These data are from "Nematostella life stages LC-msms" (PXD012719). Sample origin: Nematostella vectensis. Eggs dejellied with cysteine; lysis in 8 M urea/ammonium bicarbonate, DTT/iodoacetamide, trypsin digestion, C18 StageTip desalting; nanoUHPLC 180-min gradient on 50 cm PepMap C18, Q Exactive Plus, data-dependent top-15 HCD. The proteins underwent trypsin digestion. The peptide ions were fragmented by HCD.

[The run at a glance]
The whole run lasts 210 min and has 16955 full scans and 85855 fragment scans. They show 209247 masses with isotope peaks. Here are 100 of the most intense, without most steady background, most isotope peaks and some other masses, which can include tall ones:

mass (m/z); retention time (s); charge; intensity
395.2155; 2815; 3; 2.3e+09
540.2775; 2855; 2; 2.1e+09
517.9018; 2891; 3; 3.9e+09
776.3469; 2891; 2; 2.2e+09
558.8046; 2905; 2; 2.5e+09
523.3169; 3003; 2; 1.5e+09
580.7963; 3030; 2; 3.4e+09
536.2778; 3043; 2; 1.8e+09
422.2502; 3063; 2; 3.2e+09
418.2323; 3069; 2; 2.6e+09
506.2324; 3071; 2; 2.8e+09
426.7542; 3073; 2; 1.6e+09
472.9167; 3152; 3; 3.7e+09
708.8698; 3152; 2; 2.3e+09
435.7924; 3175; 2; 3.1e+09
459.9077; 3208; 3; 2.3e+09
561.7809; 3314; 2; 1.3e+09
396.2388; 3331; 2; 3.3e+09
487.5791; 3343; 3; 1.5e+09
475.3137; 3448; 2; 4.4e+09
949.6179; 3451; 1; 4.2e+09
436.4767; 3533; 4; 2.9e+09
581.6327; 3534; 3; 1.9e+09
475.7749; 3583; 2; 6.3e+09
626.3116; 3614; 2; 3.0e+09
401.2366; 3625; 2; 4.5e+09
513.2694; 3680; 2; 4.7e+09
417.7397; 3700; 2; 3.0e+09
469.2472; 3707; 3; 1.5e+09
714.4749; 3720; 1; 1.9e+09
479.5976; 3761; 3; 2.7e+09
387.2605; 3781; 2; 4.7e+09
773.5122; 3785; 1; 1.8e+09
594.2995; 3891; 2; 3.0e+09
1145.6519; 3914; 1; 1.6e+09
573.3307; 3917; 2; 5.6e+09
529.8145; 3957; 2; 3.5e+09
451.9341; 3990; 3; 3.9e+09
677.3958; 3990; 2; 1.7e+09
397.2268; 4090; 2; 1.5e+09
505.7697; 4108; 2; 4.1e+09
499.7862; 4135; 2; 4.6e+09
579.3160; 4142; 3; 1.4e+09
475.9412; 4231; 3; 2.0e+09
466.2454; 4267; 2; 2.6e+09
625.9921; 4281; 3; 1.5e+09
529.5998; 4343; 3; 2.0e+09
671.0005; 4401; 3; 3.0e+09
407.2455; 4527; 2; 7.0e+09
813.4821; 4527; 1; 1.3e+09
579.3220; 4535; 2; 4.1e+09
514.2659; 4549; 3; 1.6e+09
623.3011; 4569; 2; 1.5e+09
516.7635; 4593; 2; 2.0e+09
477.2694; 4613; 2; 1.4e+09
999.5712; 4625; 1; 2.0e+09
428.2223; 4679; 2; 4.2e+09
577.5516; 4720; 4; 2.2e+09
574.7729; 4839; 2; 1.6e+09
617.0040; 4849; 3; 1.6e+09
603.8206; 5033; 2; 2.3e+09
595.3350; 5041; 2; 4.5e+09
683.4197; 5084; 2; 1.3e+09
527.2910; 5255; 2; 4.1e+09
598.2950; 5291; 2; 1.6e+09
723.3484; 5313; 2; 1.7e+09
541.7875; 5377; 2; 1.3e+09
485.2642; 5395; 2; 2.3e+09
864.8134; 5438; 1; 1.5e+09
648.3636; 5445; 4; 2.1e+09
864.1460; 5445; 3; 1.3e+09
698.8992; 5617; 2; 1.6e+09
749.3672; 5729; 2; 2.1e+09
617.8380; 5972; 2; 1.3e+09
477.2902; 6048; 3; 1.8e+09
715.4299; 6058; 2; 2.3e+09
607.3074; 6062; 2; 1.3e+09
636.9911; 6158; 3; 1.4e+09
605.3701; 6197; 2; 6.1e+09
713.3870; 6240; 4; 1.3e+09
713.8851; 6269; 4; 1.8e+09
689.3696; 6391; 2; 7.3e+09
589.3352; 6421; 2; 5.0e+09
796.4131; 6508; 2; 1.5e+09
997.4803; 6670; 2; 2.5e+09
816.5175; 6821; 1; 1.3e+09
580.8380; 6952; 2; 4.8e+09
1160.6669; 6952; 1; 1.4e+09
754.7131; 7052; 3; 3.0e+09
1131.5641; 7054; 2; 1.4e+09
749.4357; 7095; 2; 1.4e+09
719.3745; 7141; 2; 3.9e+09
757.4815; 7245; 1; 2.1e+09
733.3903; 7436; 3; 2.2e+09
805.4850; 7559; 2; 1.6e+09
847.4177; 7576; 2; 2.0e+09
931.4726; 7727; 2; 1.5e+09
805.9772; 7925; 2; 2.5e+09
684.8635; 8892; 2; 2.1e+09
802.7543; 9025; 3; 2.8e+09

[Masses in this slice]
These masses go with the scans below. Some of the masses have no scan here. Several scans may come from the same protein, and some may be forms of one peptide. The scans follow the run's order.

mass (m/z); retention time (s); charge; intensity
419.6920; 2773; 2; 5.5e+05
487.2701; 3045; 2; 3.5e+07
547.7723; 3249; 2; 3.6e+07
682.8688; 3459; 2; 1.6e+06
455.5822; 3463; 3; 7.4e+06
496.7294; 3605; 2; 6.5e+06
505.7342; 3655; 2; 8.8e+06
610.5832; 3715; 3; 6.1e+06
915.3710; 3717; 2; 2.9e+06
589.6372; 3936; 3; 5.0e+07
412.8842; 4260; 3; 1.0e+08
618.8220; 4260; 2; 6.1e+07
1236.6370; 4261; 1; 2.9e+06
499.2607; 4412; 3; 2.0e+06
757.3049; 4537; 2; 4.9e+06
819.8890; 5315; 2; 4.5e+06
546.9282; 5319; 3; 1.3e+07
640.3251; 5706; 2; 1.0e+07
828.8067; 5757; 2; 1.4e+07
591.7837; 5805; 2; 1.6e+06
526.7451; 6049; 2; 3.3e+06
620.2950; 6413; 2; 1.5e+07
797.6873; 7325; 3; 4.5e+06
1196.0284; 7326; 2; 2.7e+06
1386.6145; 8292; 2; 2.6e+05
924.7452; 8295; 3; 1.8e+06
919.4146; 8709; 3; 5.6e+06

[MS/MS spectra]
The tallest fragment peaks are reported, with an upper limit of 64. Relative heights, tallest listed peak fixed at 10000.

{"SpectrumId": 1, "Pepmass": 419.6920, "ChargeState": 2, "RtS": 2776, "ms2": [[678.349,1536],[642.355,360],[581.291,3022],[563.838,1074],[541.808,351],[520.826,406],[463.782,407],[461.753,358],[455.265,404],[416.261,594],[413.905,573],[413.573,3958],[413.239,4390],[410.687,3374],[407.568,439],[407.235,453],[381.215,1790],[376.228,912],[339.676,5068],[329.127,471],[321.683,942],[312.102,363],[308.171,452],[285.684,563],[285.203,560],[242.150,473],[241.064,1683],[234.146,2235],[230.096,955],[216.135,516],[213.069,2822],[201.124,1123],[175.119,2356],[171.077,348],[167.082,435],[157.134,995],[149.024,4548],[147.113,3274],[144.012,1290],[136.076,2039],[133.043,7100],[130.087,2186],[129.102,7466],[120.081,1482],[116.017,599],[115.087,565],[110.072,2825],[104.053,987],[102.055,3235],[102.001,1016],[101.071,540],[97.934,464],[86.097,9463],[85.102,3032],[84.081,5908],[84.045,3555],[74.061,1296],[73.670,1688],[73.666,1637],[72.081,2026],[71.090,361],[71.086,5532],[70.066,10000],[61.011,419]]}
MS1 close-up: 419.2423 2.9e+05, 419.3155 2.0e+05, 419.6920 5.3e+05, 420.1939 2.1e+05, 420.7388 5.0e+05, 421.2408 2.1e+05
Identified fragments:
147.11 → y1 +K
234.15 → y2 +S
381.22 → y3 +F
581.29 → y5 +AE
678.35 → y6 +P
339.68 → y6 2+
329.13 → b3 +C(cam)PA
129.10 → y1-H2O
130.09 → y1-NH3
216.14 → y2-H2O
133.04 → a1
230.10 → a2
410.69 → precursor-H2O 2+
70.07 → imm P
84.05 → imm E-H2O
84.08 → imm K-NH3
102.06 → imm E
120.08 → imm F
Sequences that fit:
1. C(cam)PAEFSK, probability 0.99
Source protein: Lysozyme (NEMVEDRAFT_v1g242983, A7S5E7)

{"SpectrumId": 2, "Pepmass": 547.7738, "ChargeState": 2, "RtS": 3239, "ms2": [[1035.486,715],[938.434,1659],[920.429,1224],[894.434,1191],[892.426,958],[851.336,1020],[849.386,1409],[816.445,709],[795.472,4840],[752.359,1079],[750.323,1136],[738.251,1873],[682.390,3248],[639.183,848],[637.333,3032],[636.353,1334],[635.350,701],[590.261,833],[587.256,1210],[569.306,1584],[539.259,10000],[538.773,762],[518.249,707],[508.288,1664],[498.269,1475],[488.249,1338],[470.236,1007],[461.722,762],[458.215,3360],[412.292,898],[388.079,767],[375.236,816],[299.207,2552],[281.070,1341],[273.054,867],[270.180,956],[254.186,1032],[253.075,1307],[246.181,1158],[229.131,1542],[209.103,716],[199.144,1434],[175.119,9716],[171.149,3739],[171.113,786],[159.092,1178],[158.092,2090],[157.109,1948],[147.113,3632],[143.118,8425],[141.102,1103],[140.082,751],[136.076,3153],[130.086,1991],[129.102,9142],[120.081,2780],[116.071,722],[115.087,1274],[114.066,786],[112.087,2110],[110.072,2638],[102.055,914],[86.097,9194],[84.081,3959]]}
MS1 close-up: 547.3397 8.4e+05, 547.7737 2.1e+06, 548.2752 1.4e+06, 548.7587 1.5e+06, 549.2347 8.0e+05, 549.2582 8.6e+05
Identified fragments:
175.12 → y1 +R
508.29 → y4 +YVA
637.33 → y5 +E
752.36 → y6 +D
938.43 → y7 +W
458.22 → b3 +RWD
587.26 → b4 +E
750.32 → b5 +Y
849.39 → b6 +V
920.43 → b7 +A
157.11 → y1-H2O
158.09 → y1-NH3
229.13 → y2-NH3
892.43 → a7
538.77 → precursor-H2O 2+
539.26 → precursor-NH3 2+
102.06 → imm E
112.09 → imm R-NH3
136.08 → imm Y
159.09 → imm W
Sequences that fit:
1. RWDEYVAR, probability 0.99
Source protein: Lysozyme (NEMVEDRAFT_v1g242983, A7S5E7)

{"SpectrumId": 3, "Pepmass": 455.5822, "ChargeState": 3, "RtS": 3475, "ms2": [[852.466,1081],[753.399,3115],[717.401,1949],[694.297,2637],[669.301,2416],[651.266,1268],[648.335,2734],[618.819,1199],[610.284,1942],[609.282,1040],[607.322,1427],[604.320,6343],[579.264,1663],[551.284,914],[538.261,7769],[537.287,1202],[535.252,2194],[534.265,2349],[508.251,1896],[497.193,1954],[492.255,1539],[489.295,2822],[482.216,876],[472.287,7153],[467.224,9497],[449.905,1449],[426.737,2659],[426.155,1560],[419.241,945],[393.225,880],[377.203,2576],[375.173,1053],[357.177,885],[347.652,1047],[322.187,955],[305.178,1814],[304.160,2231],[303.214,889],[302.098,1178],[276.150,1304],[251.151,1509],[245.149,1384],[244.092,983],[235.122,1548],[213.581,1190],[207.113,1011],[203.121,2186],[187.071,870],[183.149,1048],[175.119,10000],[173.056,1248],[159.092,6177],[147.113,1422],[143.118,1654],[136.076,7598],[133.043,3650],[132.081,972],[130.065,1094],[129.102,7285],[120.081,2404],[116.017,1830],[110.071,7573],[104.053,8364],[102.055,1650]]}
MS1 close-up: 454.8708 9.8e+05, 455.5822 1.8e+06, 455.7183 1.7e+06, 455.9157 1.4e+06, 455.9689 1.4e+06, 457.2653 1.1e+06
Identified fragments:
175.12 → y1 +R
303.21 → y2 +K
489.30 → y3 +W
245.15 → y3 2+
604.32 → y4 +D
717.40 → y5 +I
537.29 → y9 2+
618.82 → y10 2+ +Y
535.25 → b5
648.34 → b6 +L
449.91 → precursor-NH3 3+
244.09 → int(GGE)
357.18 → int(GGEL)
102.06 → imm E
136.08 → imm Y
159.09 → imm W
Sequences that fit:
1. KYGGELIDWKR, probability 0.99
Source protein: Lysozyme (NEMVEDRAFT_v1g242983, A7S5E7)
Likely co-fragmented peptide: DPHLAC(cam)MAYER (3+, m/z 454.87): y2 304.16, y3 467.22, b5 534.27, y4 538.26, y5 669.30, b6 694.30

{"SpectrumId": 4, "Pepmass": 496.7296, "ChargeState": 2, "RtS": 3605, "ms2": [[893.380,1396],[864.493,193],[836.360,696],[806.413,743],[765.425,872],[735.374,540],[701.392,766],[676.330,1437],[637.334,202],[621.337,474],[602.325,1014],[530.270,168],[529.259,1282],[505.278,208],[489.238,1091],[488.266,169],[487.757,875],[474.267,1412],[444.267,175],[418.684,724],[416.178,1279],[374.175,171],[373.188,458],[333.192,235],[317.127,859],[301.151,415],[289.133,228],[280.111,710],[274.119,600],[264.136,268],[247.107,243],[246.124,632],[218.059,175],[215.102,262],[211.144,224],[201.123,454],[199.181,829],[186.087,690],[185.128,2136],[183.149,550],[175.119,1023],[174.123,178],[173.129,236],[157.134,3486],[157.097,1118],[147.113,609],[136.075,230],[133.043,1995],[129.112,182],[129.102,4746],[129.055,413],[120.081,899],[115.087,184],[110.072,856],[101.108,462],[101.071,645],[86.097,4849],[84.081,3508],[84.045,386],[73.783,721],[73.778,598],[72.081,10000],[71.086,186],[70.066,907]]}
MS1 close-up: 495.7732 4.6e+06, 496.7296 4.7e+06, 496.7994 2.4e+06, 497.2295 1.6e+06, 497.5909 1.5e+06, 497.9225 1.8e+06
Identified fragments:
147.11 → y1 +K
301.15 → y3 +N(-nh3)G
416.18 → y4 +D
529.26 → y5 +L
676.33 → y6 +F
836.36 → y7 +C(cam)
418.68 → y7 2+
893.38 → y8 +G
157.10 → b2 +VG
317.13 → b3 +C(cam)
129.10 → a2
289.13 → a3
218.06 → int(GC(cam))
72.08 → imm V
84.08 → imm K-NH3
86.10 → imm L/I
101.11 → imm K
120.08 → imm F
133.04 → imm C(cam)
Sequences that fit:
1. VGC(cam)FLDN(-nh3)GK, probability 0.75
Source protein: Lysozyme (NEMVEDRAFT_v1g242983, A7S5E7), if the peptide is right

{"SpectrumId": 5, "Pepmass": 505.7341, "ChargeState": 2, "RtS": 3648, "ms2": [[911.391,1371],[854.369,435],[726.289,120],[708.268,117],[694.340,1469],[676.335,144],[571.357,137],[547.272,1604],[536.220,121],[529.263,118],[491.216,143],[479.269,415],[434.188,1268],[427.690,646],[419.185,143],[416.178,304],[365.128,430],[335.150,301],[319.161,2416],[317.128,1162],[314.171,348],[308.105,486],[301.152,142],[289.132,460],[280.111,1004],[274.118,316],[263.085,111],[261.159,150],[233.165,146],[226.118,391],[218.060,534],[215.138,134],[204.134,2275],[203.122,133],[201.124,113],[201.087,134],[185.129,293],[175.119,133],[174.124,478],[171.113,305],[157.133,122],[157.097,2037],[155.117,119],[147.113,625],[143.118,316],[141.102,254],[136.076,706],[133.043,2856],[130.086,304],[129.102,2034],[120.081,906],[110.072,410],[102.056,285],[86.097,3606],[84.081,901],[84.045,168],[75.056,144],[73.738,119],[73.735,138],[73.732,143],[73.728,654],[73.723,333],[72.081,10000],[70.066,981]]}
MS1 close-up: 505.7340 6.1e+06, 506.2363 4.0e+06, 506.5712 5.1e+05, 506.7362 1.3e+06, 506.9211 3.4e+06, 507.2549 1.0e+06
Identified fragments:
147.11 → y1 +K
204.13 → y2 +G
319.16 → y3 +N(deam)
434.19 → y4 +D
547.27 → y5 +L
694.34 → y6 +F
854.37 → y7 +C(cam)
427.69 → y7 2+
911.39 → y8 +G
157.10 → b2 +VG
317.13 → b3 +C(cam)
130.09 → y1-NH3
301.15 → y3-H2O
416.18 → y4-H2O
529.26 → y5-H2O
676.34 → y6-H2O
129.10 → a2
289.13 → a3
218.06 → int(GC(cam))
233.17 → int(FL-CO)
261.16 → int(FL)
280.11 → int(C(cam)F-CO)
308.11 → int(C(cam)F)
365.13 → int(GC(cam)F)
491.22 → int(FLDN(deam))
536.22 → int(C(cam)FLD)
72.08 → imm V
84.08 → imm K-NH3
86.10 → imm L/I
120.08 → imm F
133.04 → imm C(cam)
Sequences that fit:
1. VGC(cam)FLDN(deam)GK, probability 0.99
Source protein: Lysozyme (NEMVEDRAFT_v1g242983, A7S5E7)

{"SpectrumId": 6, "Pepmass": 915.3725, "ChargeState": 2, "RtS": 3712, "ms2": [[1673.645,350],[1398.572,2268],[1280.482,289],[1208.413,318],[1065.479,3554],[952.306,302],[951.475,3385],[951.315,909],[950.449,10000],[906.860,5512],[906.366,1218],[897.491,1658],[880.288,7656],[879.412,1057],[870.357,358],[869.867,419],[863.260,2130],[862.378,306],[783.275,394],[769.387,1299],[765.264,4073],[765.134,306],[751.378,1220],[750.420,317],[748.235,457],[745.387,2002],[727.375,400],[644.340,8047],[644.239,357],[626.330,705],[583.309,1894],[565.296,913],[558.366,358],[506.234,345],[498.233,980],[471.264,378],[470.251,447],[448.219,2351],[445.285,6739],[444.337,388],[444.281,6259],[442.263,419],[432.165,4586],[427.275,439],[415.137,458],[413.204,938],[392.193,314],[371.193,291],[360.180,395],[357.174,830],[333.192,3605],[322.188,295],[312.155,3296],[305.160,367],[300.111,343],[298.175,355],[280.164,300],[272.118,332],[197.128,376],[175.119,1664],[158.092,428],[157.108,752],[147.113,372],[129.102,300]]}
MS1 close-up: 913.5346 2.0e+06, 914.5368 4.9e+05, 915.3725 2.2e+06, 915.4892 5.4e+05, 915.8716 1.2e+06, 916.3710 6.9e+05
Identified fragments:
175.12 → y1 +R
322.19 → y2 +F
879.41 → y8
950.45 → y9 +A
1065.48 → y10 +D
1398.57 → y13 +SMD
1673.65 → y15 +C(cam)D
432.17 → b3 +RC(cam)D
765.26 → b6 +SMD
880.29 → b7 +D
951.32 → b8 +A
1208.41 → b10 +PC(cam)
157.11 → y1-H2O
158.09 → y1-NH3
305.16 → y2-NH3
392.19 → y3-NH3
506.23 → y5-NH3
862.38 → y8-NH3
300.11 → b2-NH3
415.14 → b3-NH3
748.24 → b6-NH3
863.26 → b7-NH3
906.37 → precursor-H2O 2+
906.86 → precursor-NH3 2+
Sequences that fit:
1. RC(cam)DSMDDAPC(cam)VGGSFR, probability 0.99
Source protein: Lysozyme (NEMVEDRAFT_v1g242983, A7S5E7)

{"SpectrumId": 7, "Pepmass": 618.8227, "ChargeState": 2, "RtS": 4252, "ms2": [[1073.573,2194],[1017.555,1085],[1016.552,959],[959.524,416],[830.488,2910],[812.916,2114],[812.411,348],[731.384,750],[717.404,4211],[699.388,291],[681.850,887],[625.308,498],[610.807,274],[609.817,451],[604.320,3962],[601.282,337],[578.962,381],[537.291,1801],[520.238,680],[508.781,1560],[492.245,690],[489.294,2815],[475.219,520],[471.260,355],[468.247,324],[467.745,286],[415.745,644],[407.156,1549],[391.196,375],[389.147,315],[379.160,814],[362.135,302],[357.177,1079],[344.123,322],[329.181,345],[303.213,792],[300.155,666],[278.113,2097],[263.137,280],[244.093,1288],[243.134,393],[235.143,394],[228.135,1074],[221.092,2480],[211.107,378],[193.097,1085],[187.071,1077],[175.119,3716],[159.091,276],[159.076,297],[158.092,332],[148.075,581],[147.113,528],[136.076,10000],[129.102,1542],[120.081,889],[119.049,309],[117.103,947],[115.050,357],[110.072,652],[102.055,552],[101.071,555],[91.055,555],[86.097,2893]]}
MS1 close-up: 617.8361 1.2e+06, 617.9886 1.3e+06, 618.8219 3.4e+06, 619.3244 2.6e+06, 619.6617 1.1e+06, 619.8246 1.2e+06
Relative to scan 3, this peptide measures about 128.09 Da lighter. Shared peaks include that scan's y1, y2, y3, y4, y5 and y9 2+. Moved by the same mass: scan 3's b5 to 407.16 (b4 here), b6 to 520.24 (b5 here).
Identified fragments:
175.12 → y1 +R
303.21 → y2 +K
489.29 → y3 +W
604.32 → y4 +D
717.40 → y5 +I
830.49 → y6 +L
415.75 → y6 2+
959.52 → y7 +E
1016.55 → y8 +G
508.78 → y8 2+
1073.57 → y9 +G
537.29 → y9 2+
221.09 → b2 +YG
278.11 → b3 +G
407.16 → b4 +E
520.24 → b5 +L
158.09 → y1-NH3
699.39 → y5-H2O
471.26 → y7-H2O 2+
389.15 → b4-H2O
193.10 → a2
379.16 → a4
492.25 → a5
609.82 → precursor-H2O 2+
115.05 → int(GG)
159.08 → int(GE-CO)
187.07 → int(GE)
243.13 → int(EL)
244.09 → int(GGE)
300.16 → int(GEL)
357.18 → int(GGEL)
86.10 → imm L/I
102.06 → imm E
136.08 → imm Y
159.09 → imm W
1017.56 → y8 iso1
Sequences that fit:
1. YGGELIDWKR, probability 0.99
Source protein: Lysozyme (NEMVEDRAFT_v1g242983, A7S5E7)

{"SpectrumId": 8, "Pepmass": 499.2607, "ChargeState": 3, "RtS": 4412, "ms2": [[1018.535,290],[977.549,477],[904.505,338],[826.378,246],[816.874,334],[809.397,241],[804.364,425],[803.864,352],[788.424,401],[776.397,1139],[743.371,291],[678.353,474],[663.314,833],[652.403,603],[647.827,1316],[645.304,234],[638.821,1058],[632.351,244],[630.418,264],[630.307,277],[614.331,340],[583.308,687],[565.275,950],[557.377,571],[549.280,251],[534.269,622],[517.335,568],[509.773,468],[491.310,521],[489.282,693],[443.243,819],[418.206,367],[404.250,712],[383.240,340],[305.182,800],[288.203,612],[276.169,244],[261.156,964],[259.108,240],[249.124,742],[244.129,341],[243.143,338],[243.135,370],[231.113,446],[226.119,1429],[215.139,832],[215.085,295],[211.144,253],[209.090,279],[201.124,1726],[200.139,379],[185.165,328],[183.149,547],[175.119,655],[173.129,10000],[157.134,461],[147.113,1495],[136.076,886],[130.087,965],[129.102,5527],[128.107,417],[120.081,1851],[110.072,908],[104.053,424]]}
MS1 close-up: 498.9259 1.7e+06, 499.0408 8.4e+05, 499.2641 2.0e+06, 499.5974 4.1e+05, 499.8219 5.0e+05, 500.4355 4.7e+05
Identified fragments:
175.12 → y1 +R
418.21 → y3 +QD
565.28 → y4 +F
678.35 → y5 +L
809.40 → y6 +M
129.10 → b2 2+ +KK
104.05 → imm M
120.08 → imm F
Sequences that fit:
1. KKGFPEMLFQDR, probability 0.99
Source protein: Lysozyme (NEMVEDRAFT_v1g242983, A7S5E7)

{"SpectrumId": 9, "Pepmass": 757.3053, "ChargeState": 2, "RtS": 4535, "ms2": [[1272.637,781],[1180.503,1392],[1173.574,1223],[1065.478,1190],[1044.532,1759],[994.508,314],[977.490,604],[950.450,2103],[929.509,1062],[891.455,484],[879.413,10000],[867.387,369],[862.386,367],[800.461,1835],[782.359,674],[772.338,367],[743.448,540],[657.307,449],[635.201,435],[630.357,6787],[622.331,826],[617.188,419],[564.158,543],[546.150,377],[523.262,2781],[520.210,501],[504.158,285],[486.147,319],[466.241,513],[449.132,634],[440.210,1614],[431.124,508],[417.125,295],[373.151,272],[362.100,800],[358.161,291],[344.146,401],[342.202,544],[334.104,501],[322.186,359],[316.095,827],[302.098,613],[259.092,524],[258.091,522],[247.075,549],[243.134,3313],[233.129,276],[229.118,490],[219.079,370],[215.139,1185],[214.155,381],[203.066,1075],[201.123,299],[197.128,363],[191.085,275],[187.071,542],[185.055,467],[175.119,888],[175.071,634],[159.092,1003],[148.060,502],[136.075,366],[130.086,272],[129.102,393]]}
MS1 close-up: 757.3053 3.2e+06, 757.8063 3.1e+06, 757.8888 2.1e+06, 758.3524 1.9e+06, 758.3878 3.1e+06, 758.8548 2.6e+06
Against scan 6, the neutral mass is about 316.13 Da lighter. Recurring here: scan 6's y1, y2, y8, y9 and y10. Shifted by that mass: scan 6's b6 to 449.13 (b4 here), b7 to 564.16 (b5 here).
Identified fragments:
175.12 → y1 +R
322.19 → y2 +F
466.24 → y4 +GS
523.26 → y5 +G
622.33 → y6 +V
782.36 → y7 +C(cam)
879.41 → y8 +P
440.21 → y8 2+
950.45 → y9 +A
1065.48 → y10 +D
1180.50 → y11 +D
203.07 → b2 +DS
334.10 → b3 +M
449.13 → b4 +D
564.16 → b5 +D
635.20 → b6 +A
862.39 → y8-NH3
185.06 → b2-H2O
316.10 → b3-H2O
431.12 → b4-H2O
546.15 → b5-H2O
617.19 → b6-H2O
175.07 → a2
187.07 → int(DA)
191.09 → int(SM-CO)
219.08 → int(SM)
247.08 → int(MD)
258.09 → int(PC(cam))
302.10 → int(DDA)
362.10 → int(MDD)
Sequences that fit:
1. DSMDDAPC(cam)VGGSFR, probability 0.99
Source protein: Lysozyme (NEMVEDRAFT_v1g242983, A7S5E7)

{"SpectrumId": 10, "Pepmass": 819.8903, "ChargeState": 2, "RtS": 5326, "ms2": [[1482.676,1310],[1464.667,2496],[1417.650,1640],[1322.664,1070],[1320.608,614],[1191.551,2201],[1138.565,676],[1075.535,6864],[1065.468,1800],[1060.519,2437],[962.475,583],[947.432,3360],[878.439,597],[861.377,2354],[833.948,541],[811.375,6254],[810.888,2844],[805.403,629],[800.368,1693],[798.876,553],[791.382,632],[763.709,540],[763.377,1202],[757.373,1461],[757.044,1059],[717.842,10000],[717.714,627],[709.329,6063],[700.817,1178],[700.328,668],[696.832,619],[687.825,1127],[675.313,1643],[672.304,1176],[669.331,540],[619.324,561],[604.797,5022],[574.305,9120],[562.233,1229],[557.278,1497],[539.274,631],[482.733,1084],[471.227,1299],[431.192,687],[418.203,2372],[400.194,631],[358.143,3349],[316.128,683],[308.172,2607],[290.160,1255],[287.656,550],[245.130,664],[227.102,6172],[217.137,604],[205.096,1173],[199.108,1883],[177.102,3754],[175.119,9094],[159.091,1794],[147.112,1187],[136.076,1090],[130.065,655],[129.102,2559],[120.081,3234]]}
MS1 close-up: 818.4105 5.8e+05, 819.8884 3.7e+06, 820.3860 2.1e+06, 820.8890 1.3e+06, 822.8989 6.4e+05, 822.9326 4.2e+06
Identified fragments:
175.12 → y1 +R
418.20 → y3 +NE
574.31 → y4 +R
482.73 → y7 2+ +FQD
539.27 → y8 2+ +L
604.80 → y9 2+ +M
717.84 → y11 2+ +PE
791.38 → y12 2+ +F
205.10 → b2 +GF
431.19 → b4 +PE
562.23 → b5 +M
675.31 → b6 +L
1065.47 → b9 +FQD
1464.67 → b12 +RNE
400.19 → y3-H2O
557.28 → y4-NH3
672.30 → y5-NH3
800.37 → y6-NH3
947.43 → y7-NH3
1060.52 → y8-NH3
1191.55 → y9-NH3
1320.61 → y10-NH3
1417.65 → y11-NH3
709.33 → y11-NH3 2+
177.10 → a2
810.89 → precursor-H2O 2+
811.38 → precursor-NH3 2+
199.11 → int(PE-CO)
227.10 → int(PE)
245.13 → int(FP)
358.14 → int(PEM)
471.23 → int(PEML)
120.08 → imm F
Sequences that fit:
1. GFPEMLFQDRNER, probability 0.99
Source protein: Lysozyme (NEMVEDRAFT_v1g242983, A7S5E7)

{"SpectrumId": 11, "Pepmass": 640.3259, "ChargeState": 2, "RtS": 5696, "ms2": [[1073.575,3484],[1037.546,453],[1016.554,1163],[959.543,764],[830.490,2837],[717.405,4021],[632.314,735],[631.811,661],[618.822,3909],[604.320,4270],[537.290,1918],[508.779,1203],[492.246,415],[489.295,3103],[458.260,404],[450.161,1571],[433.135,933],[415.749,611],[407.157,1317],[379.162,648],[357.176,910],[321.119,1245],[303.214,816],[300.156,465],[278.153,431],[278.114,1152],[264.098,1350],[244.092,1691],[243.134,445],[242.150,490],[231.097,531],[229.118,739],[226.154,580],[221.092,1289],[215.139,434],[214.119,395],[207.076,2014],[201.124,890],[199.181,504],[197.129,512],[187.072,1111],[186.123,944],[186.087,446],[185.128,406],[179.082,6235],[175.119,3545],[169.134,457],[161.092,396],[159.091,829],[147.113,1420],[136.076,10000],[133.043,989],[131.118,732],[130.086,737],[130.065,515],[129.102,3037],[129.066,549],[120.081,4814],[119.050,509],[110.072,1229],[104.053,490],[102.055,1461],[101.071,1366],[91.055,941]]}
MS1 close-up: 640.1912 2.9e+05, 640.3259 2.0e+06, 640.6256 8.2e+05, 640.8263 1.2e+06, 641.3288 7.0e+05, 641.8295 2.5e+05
Against scan 7, this peptide measures about 43.01 Da heavier. Recurring here: scan 7's y4, y5, y6, y6 2+, y8, y8 2+, y9 and y9 2+. Shifted by that mass: that scan's b2 to 264.10, b3 to 321.12, b4 to 450.16.
Identified fragments:
175.12 → y1 +R
303.21 → y2 +K
489.30 → y3 +W
604.32 → y4 +D
717.41 → y5 +I
830.49 → y6 +L
415.75 → y6 2+
1016.55 → y8 +GE
508.78 → y8 2+
1073.58 → y9 +G
537.29 → y9 2+
207.08 → b1 +(carb)-Y
264.10 → b2 +G
321.12 → b3 +G
450.16 → b4 +E
179.08 → a1
631.81 → precursor-NH3 2+
187.07 → int(GE)
201.12 → int(ID-CO)
215.14 → int(EL-CO)
229.12 → int(ID)
243.13 → int(EL)
244.09 → int(GGE)
300.16 → int(GEL)
357.18 → int(GGEL)
102.06 → imm E
136.08 → imm Y
159.09 → imm W
632.31 → precursor-NH3 2+ iso1
Sequences that fit:
1. (carb)-YGGELIDWKR, probability 0.85
Source protein: Lysozyme (NEMVEDRAFT_v1g242983, A7S5E7)

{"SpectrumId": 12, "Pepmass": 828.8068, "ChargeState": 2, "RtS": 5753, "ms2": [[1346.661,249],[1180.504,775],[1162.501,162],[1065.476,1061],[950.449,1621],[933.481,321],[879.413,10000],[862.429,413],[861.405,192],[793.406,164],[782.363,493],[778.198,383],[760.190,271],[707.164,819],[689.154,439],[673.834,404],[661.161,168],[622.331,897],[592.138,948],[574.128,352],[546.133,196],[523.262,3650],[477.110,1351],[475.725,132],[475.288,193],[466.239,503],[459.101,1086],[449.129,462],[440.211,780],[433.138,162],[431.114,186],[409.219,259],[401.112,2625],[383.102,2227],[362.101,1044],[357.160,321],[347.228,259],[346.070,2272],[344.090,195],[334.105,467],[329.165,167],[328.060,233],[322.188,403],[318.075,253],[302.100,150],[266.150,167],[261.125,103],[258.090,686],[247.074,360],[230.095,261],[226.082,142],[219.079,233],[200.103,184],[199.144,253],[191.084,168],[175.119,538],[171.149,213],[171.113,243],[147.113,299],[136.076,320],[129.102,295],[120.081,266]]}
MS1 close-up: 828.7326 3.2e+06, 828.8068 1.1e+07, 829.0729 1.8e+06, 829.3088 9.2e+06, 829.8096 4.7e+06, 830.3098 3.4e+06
Relative to scan 9, this peptide measures about 143.00 Da heavier. Shared peaks include that scan's y5, y6, y7, y8, y8 2+, y9, y10 and y11. Shifted by that mass: scan 9's b2 to 346.07 (b3 here), b3 to 477.11 (b4 here), b4 to 592.14 (b5 here), b5 to 707.16 (b6 here), b6 to 778.20 (b7 here).
Identified fragments:
175.12 → y1 +R
322.19 → y2 +F
409.22 → y3 +S
466.24 → y4 +G
523.26 → y5 +G
622.33 → y6 +V
782.36 → y7 +C(cam)
879.41 → y8 +P
440.21 → y8 2+
950.45 → y9 +A
475.73 → y9 2+
1065.48 → y10 +D
1180.50 → y11 +D
346.07 → b3 +C(pyrocam)DS
477.11 → b4 +M
592.14 → b5 +D
707.16 → b6 +D
778.20 → b7 +A
861.41 → y8-H2O
1162.50 → y11-H2O
328.06 → b3-H2O
459.10 → b4-H2O
574.13 → b5-H2O
689.15 → b6-H2O
760.19 → b7-H2O
318.08 → a3
191.08 → int(SM-CO)
219.08 → int(SM)
230.10 → int(PC(cam)-CO)
247.07 → int(MD)
258.09 → int(PC(cam))
302.10 → int(DDA)
334.11 → int(DSM)
357.16 → int(PC(cam)V)
362.10 → int(MDD)
433.14 → int(MDDA)
120.08 → imm F
Sequences that fit:
1. C(pyrocam)DSMDDAPC(cam)VGGSFR, probability 0.70
Source protein: Lysozyme (NEMVEDRAFT_v1g242983, A7S5E7), if the peptide is right

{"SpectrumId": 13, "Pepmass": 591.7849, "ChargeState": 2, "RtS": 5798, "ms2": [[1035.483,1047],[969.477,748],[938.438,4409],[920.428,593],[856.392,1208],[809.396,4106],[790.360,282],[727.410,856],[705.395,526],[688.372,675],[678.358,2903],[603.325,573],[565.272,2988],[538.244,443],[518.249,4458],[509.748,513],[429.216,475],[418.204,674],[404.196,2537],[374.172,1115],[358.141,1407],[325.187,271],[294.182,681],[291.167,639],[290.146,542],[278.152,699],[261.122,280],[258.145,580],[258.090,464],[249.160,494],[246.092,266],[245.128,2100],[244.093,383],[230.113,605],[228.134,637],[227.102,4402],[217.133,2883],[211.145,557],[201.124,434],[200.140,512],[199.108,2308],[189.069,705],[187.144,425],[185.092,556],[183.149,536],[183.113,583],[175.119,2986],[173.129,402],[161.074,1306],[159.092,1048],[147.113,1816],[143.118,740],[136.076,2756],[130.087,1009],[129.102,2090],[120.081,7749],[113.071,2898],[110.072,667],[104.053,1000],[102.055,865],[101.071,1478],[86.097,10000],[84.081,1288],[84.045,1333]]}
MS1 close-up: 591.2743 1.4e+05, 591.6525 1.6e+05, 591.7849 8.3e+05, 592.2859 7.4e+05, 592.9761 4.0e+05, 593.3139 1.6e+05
Against scan 8, the neutral mass is about 313.21 Da lighter. Shared peaks include that scan's y1, y3, y4, y5 and y6.
Identified fragments:
175.12 → y1 +R
290.15 → y2 +D
418.20 → y3 +Q
565.27 → y4 +F
678.36 → y5 +L
809.40 → y6 +M
938.44 → y7 +E
1035.48 → y8 +P
518.25 → y8 2+
245.13 → b2 +FP
374.17 → b3 +E
920.43 → y7-H2O
217.13 → a2
199.11 → int(PE-CO)
227.10 → int(PE)
244.09 → int(QD)
358.14 → int(PEM)
84.05 → imm E-H2O
86.10 → imm L/I
101.07 → imm Q
102.06 → imm E
104.05 → imm M
120.08 → imm F
Sequences that fit:
1. FPEMLFQDR, probability 0.99
Source protein: Lysozyme (NEMVEDRAFT_v1g242983, A7S5E7)

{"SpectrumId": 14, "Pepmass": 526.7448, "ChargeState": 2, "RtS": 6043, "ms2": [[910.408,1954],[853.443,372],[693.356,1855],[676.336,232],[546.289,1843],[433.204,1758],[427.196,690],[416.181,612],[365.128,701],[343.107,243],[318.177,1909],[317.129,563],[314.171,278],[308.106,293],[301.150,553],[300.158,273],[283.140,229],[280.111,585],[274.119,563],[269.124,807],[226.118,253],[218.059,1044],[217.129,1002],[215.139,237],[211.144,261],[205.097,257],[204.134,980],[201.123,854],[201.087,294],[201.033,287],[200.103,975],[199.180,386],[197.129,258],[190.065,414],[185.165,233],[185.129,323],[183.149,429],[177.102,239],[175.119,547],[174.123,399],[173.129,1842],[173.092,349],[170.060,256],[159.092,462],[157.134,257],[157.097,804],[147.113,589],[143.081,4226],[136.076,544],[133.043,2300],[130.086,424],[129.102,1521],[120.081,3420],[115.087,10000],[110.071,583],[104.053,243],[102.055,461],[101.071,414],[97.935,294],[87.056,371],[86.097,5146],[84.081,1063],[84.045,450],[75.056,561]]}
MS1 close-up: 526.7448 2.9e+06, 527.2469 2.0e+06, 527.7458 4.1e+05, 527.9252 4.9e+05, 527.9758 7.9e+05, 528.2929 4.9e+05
Identified fragments:
147.11 → y1 +K
204.13 → y2 +G
318.18 → y3 +N
433.20 → y4 +D
546.29 → y5 +L
693.36 → y6 +F
427.20 → y7 2+ +C(cam)
910.41 → y8 +G
143.08 → b1 +(carb)-V
200.10 → b2 +G
129.10 → y1-H2O
130.09 → y1-NH3
301.15 → y3-NH3
416.18 → y4-NH3
676.34 → y6-NH3
115.09 → a1
190.07 → int(GC(cam)-CO)
218.06 → int(GC(cam))
280.11 → int(C(cam)F-CO)
308.11 → int(C(cam)F)
365.13 → int(GC(cam)F)
84.08 → imm K-NH3
86.10 → imm L/I
87.06 → imm N
120.08 → imm F
133.04 → imm C(cam)
Sequences that fit:
1. (carb)-VGC(cam)FLDNGK, probability 0.85
Source protein: Lysozyme (NEMVEDRAFT_v1g242983, A7S5E7)

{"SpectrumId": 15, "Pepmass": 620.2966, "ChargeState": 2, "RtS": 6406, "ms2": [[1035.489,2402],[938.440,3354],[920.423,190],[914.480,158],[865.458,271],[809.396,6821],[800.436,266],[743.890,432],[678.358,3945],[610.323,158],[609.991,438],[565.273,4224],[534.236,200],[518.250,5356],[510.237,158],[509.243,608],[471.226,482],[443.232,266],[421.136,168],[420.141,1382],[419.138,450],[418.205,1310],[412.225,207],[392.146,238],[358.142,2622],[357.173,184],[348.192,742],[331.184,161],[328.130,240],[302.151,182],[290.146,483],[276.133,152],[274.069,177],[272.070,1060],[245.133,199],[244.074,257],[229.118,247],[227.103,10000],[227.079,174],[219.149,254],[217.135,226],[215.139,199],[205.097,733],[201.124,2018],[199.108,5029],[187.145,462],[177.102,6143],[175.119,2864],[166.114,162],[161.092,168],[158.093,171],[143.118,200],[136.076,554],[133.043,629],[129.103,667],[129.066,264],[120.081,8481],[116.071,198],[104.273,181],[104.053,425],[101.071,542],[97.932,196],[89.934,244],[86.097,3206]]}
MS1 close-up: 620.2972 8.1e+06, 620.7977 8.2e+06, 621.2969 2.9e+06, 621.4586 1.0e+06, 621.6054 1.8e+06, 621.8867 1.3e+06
Compared with scan 13, the neutral mass is about 57.02 Da heavier. Recurring here: scan 13's y2, y3, y4, y5, y6, y7, y8 and y8 2+. Shifted by that mass: scan 13's b2 to 302.15 (b3 here).
Identified fragments:
175.12 → y1 +R
290.15 → y2 +D
418.21 → y3 +Q
565.27 → y4 +F
678.36 → y5 +L
809.40 → y6 +M
938.44 → y7 +E
1035.49 → y8 +P
518.25 → y8 2+
205.10 → b2 +GF
302.15 → b3 +P
158.09 → y1-NH3
920.42 → y7-H2O
509.24 → y8-H2O 2+
177.10 → a2
199.11 → int(PE-CO)
217.14 → int(ML-CO)
227.10 → int(PE)
245.13 → int(ML)
276.13 → int(FQ)
358.14 → int(PEM)
471.23 → int(PEML)
86.10 → imm L/I
101.07 → imm Q
104.05 → imm M
120.08 → imm F
Sequences that fit:
1. GFPEMLFQDR, probability 0.99
Source protein: Lysozyme (NEMVEDRAFT_v1g242983, A7S5E7)

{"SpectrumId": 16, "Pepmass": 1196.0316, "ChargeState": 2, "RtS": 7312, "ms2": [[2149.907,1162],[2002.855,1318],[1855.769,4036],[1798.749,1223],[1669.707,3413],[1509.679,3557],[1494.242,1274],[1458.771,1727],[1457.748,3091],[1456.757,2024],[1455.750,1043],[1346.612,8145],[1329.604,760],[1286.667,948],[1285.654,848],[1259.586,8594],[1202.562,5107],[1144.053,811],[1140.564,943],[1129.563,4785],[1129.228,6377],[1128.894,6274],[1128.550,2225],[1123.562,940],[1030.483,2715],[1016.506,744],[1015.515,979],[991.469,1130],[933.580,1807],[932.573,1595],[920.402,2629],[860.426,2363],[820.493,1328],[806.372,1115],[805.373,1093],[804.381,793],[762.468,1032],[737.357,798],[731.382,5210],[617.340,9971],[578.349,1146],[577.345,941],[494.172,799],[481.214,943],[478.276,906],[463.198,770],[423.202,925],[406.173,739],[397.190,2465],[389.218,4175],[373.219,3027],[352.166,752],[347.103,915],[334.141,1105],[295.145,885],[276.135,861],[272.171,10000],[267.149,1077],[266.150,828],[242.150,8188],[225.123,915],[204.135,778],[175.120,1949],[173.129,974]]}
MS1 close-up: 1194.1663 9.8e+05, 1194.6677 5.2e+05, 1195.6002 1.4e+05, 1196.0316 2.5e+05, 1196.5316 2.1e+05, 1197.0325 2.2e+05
Identified fragments:
175.12 → y1 +R
272.17 → y2 +P
373.22 → y3 +T
617.34 → y5 +PF
731.38 → y6 +N
860.43 → y7 +E
991.47 → y8 +M
1202.56 → y10 +PN
1259.59 → y11 +G
1346.61 → y12 +S
1509.68 → y13 +Y
1669.71 → y14 +C(cam)
1798.75 → y15 +E
1855.77 → y16 +G
2002.86 → y17 +F
2149.91 → y18 +F
242.15 → b2 +IQ
389.22 → b3 +F
225.12 → b2-NH3
267.15 → int(FF-CO)
276.14 → int(QF)
295.15 → int(FF)
334.14 → int(FGE)
347.10 → int(GEC(cam))
352.17 → int(FFG)
423.20 → int(QFF)
494.17 → int(FGEC(cam))
Sequences that fit:
1. IQFFGEC(cam)YSGPNMENPFTPR, probability 0.99
Source protein: Lysozyme (NEMVEDRAFT_v1g242983, A7S5E7)

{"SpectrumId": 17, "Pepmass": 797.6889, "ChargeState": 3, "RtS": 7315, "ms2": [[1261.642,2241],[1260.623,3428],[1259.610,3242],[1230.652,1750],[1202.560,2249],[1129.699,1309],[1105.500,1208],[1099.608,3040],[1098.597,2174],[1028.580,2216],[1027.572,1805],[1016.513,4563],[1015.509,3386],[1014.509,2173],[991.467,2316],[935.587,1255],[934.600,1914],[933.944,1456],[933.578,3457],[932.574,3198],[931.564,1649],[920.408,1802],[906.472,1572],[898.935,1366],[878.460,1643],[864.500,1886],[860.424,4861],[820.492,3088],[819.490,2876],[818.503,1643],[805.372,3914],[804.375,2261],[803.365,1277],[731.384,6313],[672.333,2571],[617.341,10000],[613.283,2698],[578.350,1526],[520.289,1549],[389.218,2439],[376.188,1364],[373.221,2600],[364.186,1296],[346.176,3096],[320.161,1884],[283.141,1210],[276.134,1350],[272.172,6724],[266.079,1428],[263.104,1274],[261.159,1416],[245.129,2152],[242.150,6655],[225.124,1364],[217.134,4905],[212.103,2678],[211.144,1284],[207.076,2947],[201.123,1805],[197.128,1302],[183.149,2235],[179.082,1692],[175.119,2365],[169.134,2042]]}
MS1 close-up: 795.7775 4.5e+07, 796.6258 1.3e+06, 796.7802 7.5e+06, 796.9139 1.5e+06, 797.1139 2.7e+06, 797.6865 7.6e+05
Same neutral mass as scan 16, in a different charge state and at about the same time. The peaks in common include scan 16's y1, y2, y3, y5, y6, y7, y8 and y10.
Identified fragments:
175.12 → y1 +R
272.17 → y2 +P
373.22 → y3 +T
520.29 → y4 +F
617.34 → y5 +P
731.38 → y6 +N
860.42 → y7 +E
991.47 → y8 +M
1105.50 → y9 +N
1202.56 → y10 +P
242.15 → b2 +IQ
389.22 → b3 +F
225.12 → b2-NH3
346.18 → int(PFT)
Sequences that fit:
1. IQFFGEC(cam)YSGPNMENPFTPR, probability 0.99
Source protein: Lysozyme (NEMVEDRAFT_v1g242983, A7S5E7)

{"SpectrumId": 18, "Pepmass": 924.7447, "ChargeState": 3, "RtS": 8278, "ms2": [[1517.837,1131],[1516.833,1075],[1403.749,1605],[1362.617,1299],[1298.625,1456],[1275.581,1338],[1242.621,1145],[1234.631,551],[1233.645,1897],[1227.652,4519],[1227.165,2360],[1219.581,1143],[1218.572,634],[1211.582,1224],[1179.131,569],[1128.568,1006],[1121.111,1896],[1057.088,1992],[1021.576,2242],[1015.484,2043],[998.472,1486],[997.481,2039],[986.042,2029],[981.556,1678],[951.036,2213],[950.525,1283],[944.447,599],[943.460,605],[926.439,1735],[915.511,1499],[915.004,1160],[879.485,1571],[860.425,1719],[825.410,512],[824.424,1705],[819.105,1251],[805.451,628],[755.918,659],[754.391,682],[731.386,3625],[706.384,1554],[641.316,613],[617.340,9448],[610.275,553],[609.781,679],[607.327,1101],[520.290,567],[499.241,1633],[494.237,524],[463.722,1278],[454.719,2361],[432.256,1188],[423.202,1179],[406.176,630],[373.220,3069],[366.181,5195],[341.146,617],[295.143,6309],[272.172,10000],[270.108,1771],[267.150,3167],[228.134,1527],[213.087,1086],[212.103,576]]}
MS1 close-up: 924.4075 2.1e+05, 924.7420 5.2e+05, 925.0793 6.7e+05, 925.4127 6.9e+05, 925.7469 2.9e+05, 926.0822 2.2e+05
Compared with scan 16, the neutral mass is about 381.16 Da heavier. Shared peaks include that scan's y2, y3, y5, y6 and y7.
Identified fragments:
272.17 → y2 +PR
373.22 → y3 +T
520.29 → y4 +F
617.34 → y5 +P
731.39 → y6 +N
860.43 → y7 +E
1218.57 → y10 +PNM(ox)
609.78 → y10 2+
1275.58 → y11 +G
1362.62 → y12 +S
295.14 → b2 +FF
366.18 → b3 +A
607.33 → b5 +IQ
754.39 → b6 +F
943.46 → y8-CH4SO
1211.58 → y11-CH4SO
267.15 → a2
212.10 → int(PN)
341.15 → int(ENP)
423.20 → int(QFF)
Sequences that fit:
1. FFAIQFFGEC(cam)YSGPNM(ox)ENPFTPR, probability 0.99
Source protein: Lysozyme (NEMVEDRAFT_v1g242983, A7S5E7)

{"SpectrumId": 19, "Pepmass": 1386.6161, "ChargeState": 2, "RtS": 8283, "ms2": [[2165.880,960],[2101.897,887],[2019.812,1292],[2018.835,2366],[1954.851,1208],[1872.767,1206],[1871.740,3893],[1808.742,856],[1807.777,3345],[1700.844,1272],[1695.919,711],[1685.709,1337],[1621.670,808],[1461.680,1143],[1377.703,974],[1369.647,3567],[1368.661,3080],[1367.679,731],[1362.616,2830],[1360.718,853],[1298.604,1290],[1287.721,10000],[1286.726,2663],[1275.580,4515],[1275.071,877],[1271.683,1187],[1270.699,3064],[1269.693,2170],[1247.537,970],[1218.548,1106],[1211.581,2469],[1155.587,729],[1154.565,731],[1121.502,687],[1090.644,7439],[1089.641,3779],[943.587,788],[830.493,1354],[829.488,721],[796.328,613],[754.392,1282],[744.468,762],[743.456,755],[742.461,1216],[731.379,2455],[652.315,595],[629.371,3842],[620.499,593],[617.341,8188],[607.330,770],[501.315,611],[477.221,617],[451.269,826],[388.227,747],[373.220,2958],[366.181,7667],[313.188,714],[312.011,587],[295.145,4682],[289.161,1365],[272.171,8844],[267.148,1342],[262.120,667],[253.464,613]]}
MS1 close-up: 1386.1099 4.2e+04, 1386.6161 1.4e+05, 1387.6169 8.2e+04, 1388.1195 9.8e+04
The same neutral mass as scan 18, at another charge and at about the same time. Shared peaks include scan 18's b6, y2, y3, y5, y6, y10, y11 and y12.
Identified fragments:
272.17 → y2 +PR
373.22 → y3 +T
617.34 → y5 +PF
731.38 → y6 +N
1121.50 → y9 +NM(ox)E
1218.55 → y10 +P
1275.58 → y11 +G
1362.62 → y12 +S
1685.71 → y14 +C(cam)Y
1871.74 → y16 +GE
2018.84 → y17 +F
2165.88 → y18 +F
295.15 → b2 +FF
366.18 → b3 +A
607.33 → b5 +IQ
754.39 → b6 +F
1247.54 → b10
1154.57 → y10-CH4SO
1211.58 → y11-CH4SO
1298.60 → y12-CH4SO
1461.68 → y13-CH4SO
1807.78 → y16-CH4SO
2101.90 → y18-CH4SO
267.15 → a2
313.19 → int(AIQ)
Sequences that fit:
1. FFAIQFFGEC(cam)YSGPNM(ox)ENPFTPR, probability 0.99
Source protein: Lysozyme (NEMVEDRAFT_v1g242983, A7S5E7)

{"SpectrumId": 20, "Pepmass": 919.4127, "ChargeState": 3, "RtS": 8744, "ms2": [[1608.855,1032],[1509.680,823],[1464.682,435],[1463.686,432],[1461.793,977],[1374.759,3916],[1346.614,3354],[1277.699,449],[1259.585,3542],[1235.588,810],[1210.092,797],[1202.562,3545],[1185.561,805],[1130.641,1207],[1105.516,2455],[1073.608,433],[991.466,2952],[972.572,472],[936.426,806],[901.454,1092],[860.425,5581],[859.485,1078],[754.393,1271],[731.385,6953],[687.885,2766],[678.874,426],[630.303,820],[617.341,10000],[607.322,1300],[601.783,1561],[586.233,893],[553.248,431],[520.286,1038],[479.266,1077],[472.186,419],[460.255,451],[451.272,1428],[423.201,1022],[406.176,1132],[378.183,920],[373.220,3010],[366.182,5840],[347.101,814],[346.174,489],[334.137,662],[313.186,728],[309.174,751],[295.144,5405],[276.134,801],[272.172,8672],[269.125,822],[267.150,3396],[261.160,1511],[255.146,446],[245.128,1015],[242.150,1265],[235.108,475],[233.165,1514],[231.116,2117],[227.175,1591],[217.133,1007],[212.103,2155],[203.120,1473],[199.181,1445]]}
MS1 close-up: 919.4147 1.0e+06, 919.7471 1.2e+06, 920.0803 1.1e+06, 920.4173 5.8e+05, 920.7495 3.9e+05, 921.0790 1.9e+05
Relative to scan 18, this peptide measures about 16.00 Da lighter. Shared peaks include scan 18's b5, b6, y2, y3, y4, y5, y6 and y7. Shifted by that mass, divided by the ion's charge: scan 18's y10 to 1202.56, y10 2+ to 601.78, y11 to 1259.59, y12 to 1346.61.
Identified fragments:
272.17 → y2 +PR
373.22 → y3 +T
520.29 → y4 +F
617.34 → y5 +P
309.17 → y5 2+
731.39 → y6 +N
860.43 → y7 +E
991.47 → y8 +M
1105.52 → y9 +N
1202.56 → y10 +P
601.78 → y10 2+
1259.59 → y11 +G
1346.61 → y12 +S
1509.68 → y13 +Y
295.14 → b2 +FF
366.18 → b3 +A
479.27 → b4 +I
607.32 → b5 +Q
754.39 → b6 +F
901.45 → b7 +F
255.15 → y2-NH3
267.15 → a2
451.27 → a4
212.10 → int(PN)
217.13 → int(PF-CO)
242.15 → int(IQ)
245.13 → int(PF)
269.13 → int(GPN)
276.13 → int(QF)
313.19 → int(AIQ)
334.14 → int(FGE)
346.17 → int(PFT)
347.10 → int(GEC(cam))
423.20 → int(QFF)
460.26 → int(FAIQ)
472.19 → int(PNME)
586.23 → int(PNMEN)
Sequences that fit:
1. FFAIQFFGEC(cam)YSGPNMENPFTPR, probability 0.99
Source protein: Lysozyme (NEMVEDRAFT_v1g242983, A7S5E7)

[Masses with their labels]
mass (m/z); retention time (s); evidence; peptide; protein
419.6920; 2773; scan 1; C(cam)PAEFSK; Lysozyme (A7S5E7)
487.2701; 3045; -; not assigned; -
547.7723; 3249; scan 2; RWDEYVAR; Lysozyme (A7S5E7)
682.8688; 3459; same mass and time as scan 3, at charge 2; KYGGELIDWKR; Lysozyme (A7S5E7)
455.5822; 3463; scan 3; KYGGELIDWKR; Lysozyme (A7S5E7)
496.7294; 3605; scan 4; VGC(cam)FLDN(-nh3)GK (uncertain); Lysozyme (A7S5E7), if the peptide is right
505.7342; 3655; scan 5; VGC(cam)FLDN(deam)GK; Lysozyme (A7S5E7)
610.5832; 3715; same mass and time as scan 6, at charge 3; RC(cam)DSMDDAPC(cam)VGGSFR; Lysozyme (A7S5E7)
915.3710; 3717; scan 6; RC(cam)DSMDDAPC(cam)VGGSFR; Lysozyme (A7S5E7)
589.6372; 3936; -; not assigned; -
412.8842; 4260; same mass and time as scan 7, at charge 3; YGGELIDWKR; Lysozyme (A7S5E7)
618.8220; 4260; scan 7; YGGELIDWKR; Lysozyme (A7S5E7)
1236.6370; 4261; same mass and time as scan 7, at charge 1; YGGELIDWKR; Lysozyme (A7S5E7)
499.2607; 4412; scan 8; KKGFPEMLFQDR; Lysozyme (A7S5E7)
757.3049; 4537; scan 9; DSMDDAPC(cam)VGGSFR; Lysozyme (A7S5E7)
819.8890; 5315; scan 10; GFPEMLFQDRNER; Lysozyme (A7S5E7)
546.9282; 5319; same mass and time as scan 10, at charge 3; GFPEMLFQDRNER; Lysozyme (A7S5E7)
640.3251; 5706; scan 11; (carb)-YGGELIDWKR; Lysozyme (A7S5E7)
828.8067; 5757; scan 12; C(pyrocam)DSMDDAPC(cam)VGGSFR (uncertain); Lysozyme (A7S5E7), if the peptide is right
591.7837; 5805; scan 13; FPEMLFQDR; Lysozyme (A7S5E7)
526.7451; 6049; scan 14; (carb)-VGC(cam)FLDNGK; Lysozyme (A7S5E7)
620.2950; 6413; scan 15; GFPEMLFQDR; Lysozyme (A7S5E7)
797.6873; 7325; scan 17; IQFFGEC(cam)YSGPNMENPFTPR; Lysozyme (A7S5E7)
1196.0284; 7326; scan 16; IQFFGEC(cam)YSGPNMENPFTPR; Lysozyme (A7S5E7)
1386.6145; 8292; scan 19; FFAIQFFGEC(cam)YSGPNM(ox)ENPFTPR; Lysozyme (A7S5E7)
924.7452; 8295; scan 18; FFAIQFFGEC(cam)YSGPNM(ox)ENPFTPR; Lysozyme (A7S5E7)
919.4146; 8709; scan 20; FFAIQFFGEC(cam)YSGPNMENPFTPR; Lysozyme (A7S5E7)

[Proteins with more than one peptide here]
- Scans 1, 2, 3, 5, 6, 7, 8, 9, 10, 11, 13, 14, 15, 16, 17, 18, 19 and 20: 13 peptides of Lysozyme (NEMVEDRAFT_v1g242983, A7S5E7). These scans cover residues 47-77, 80-97, 113-135 and 148-163 of its 187 residues. Scans 4 and 12 may belong here too.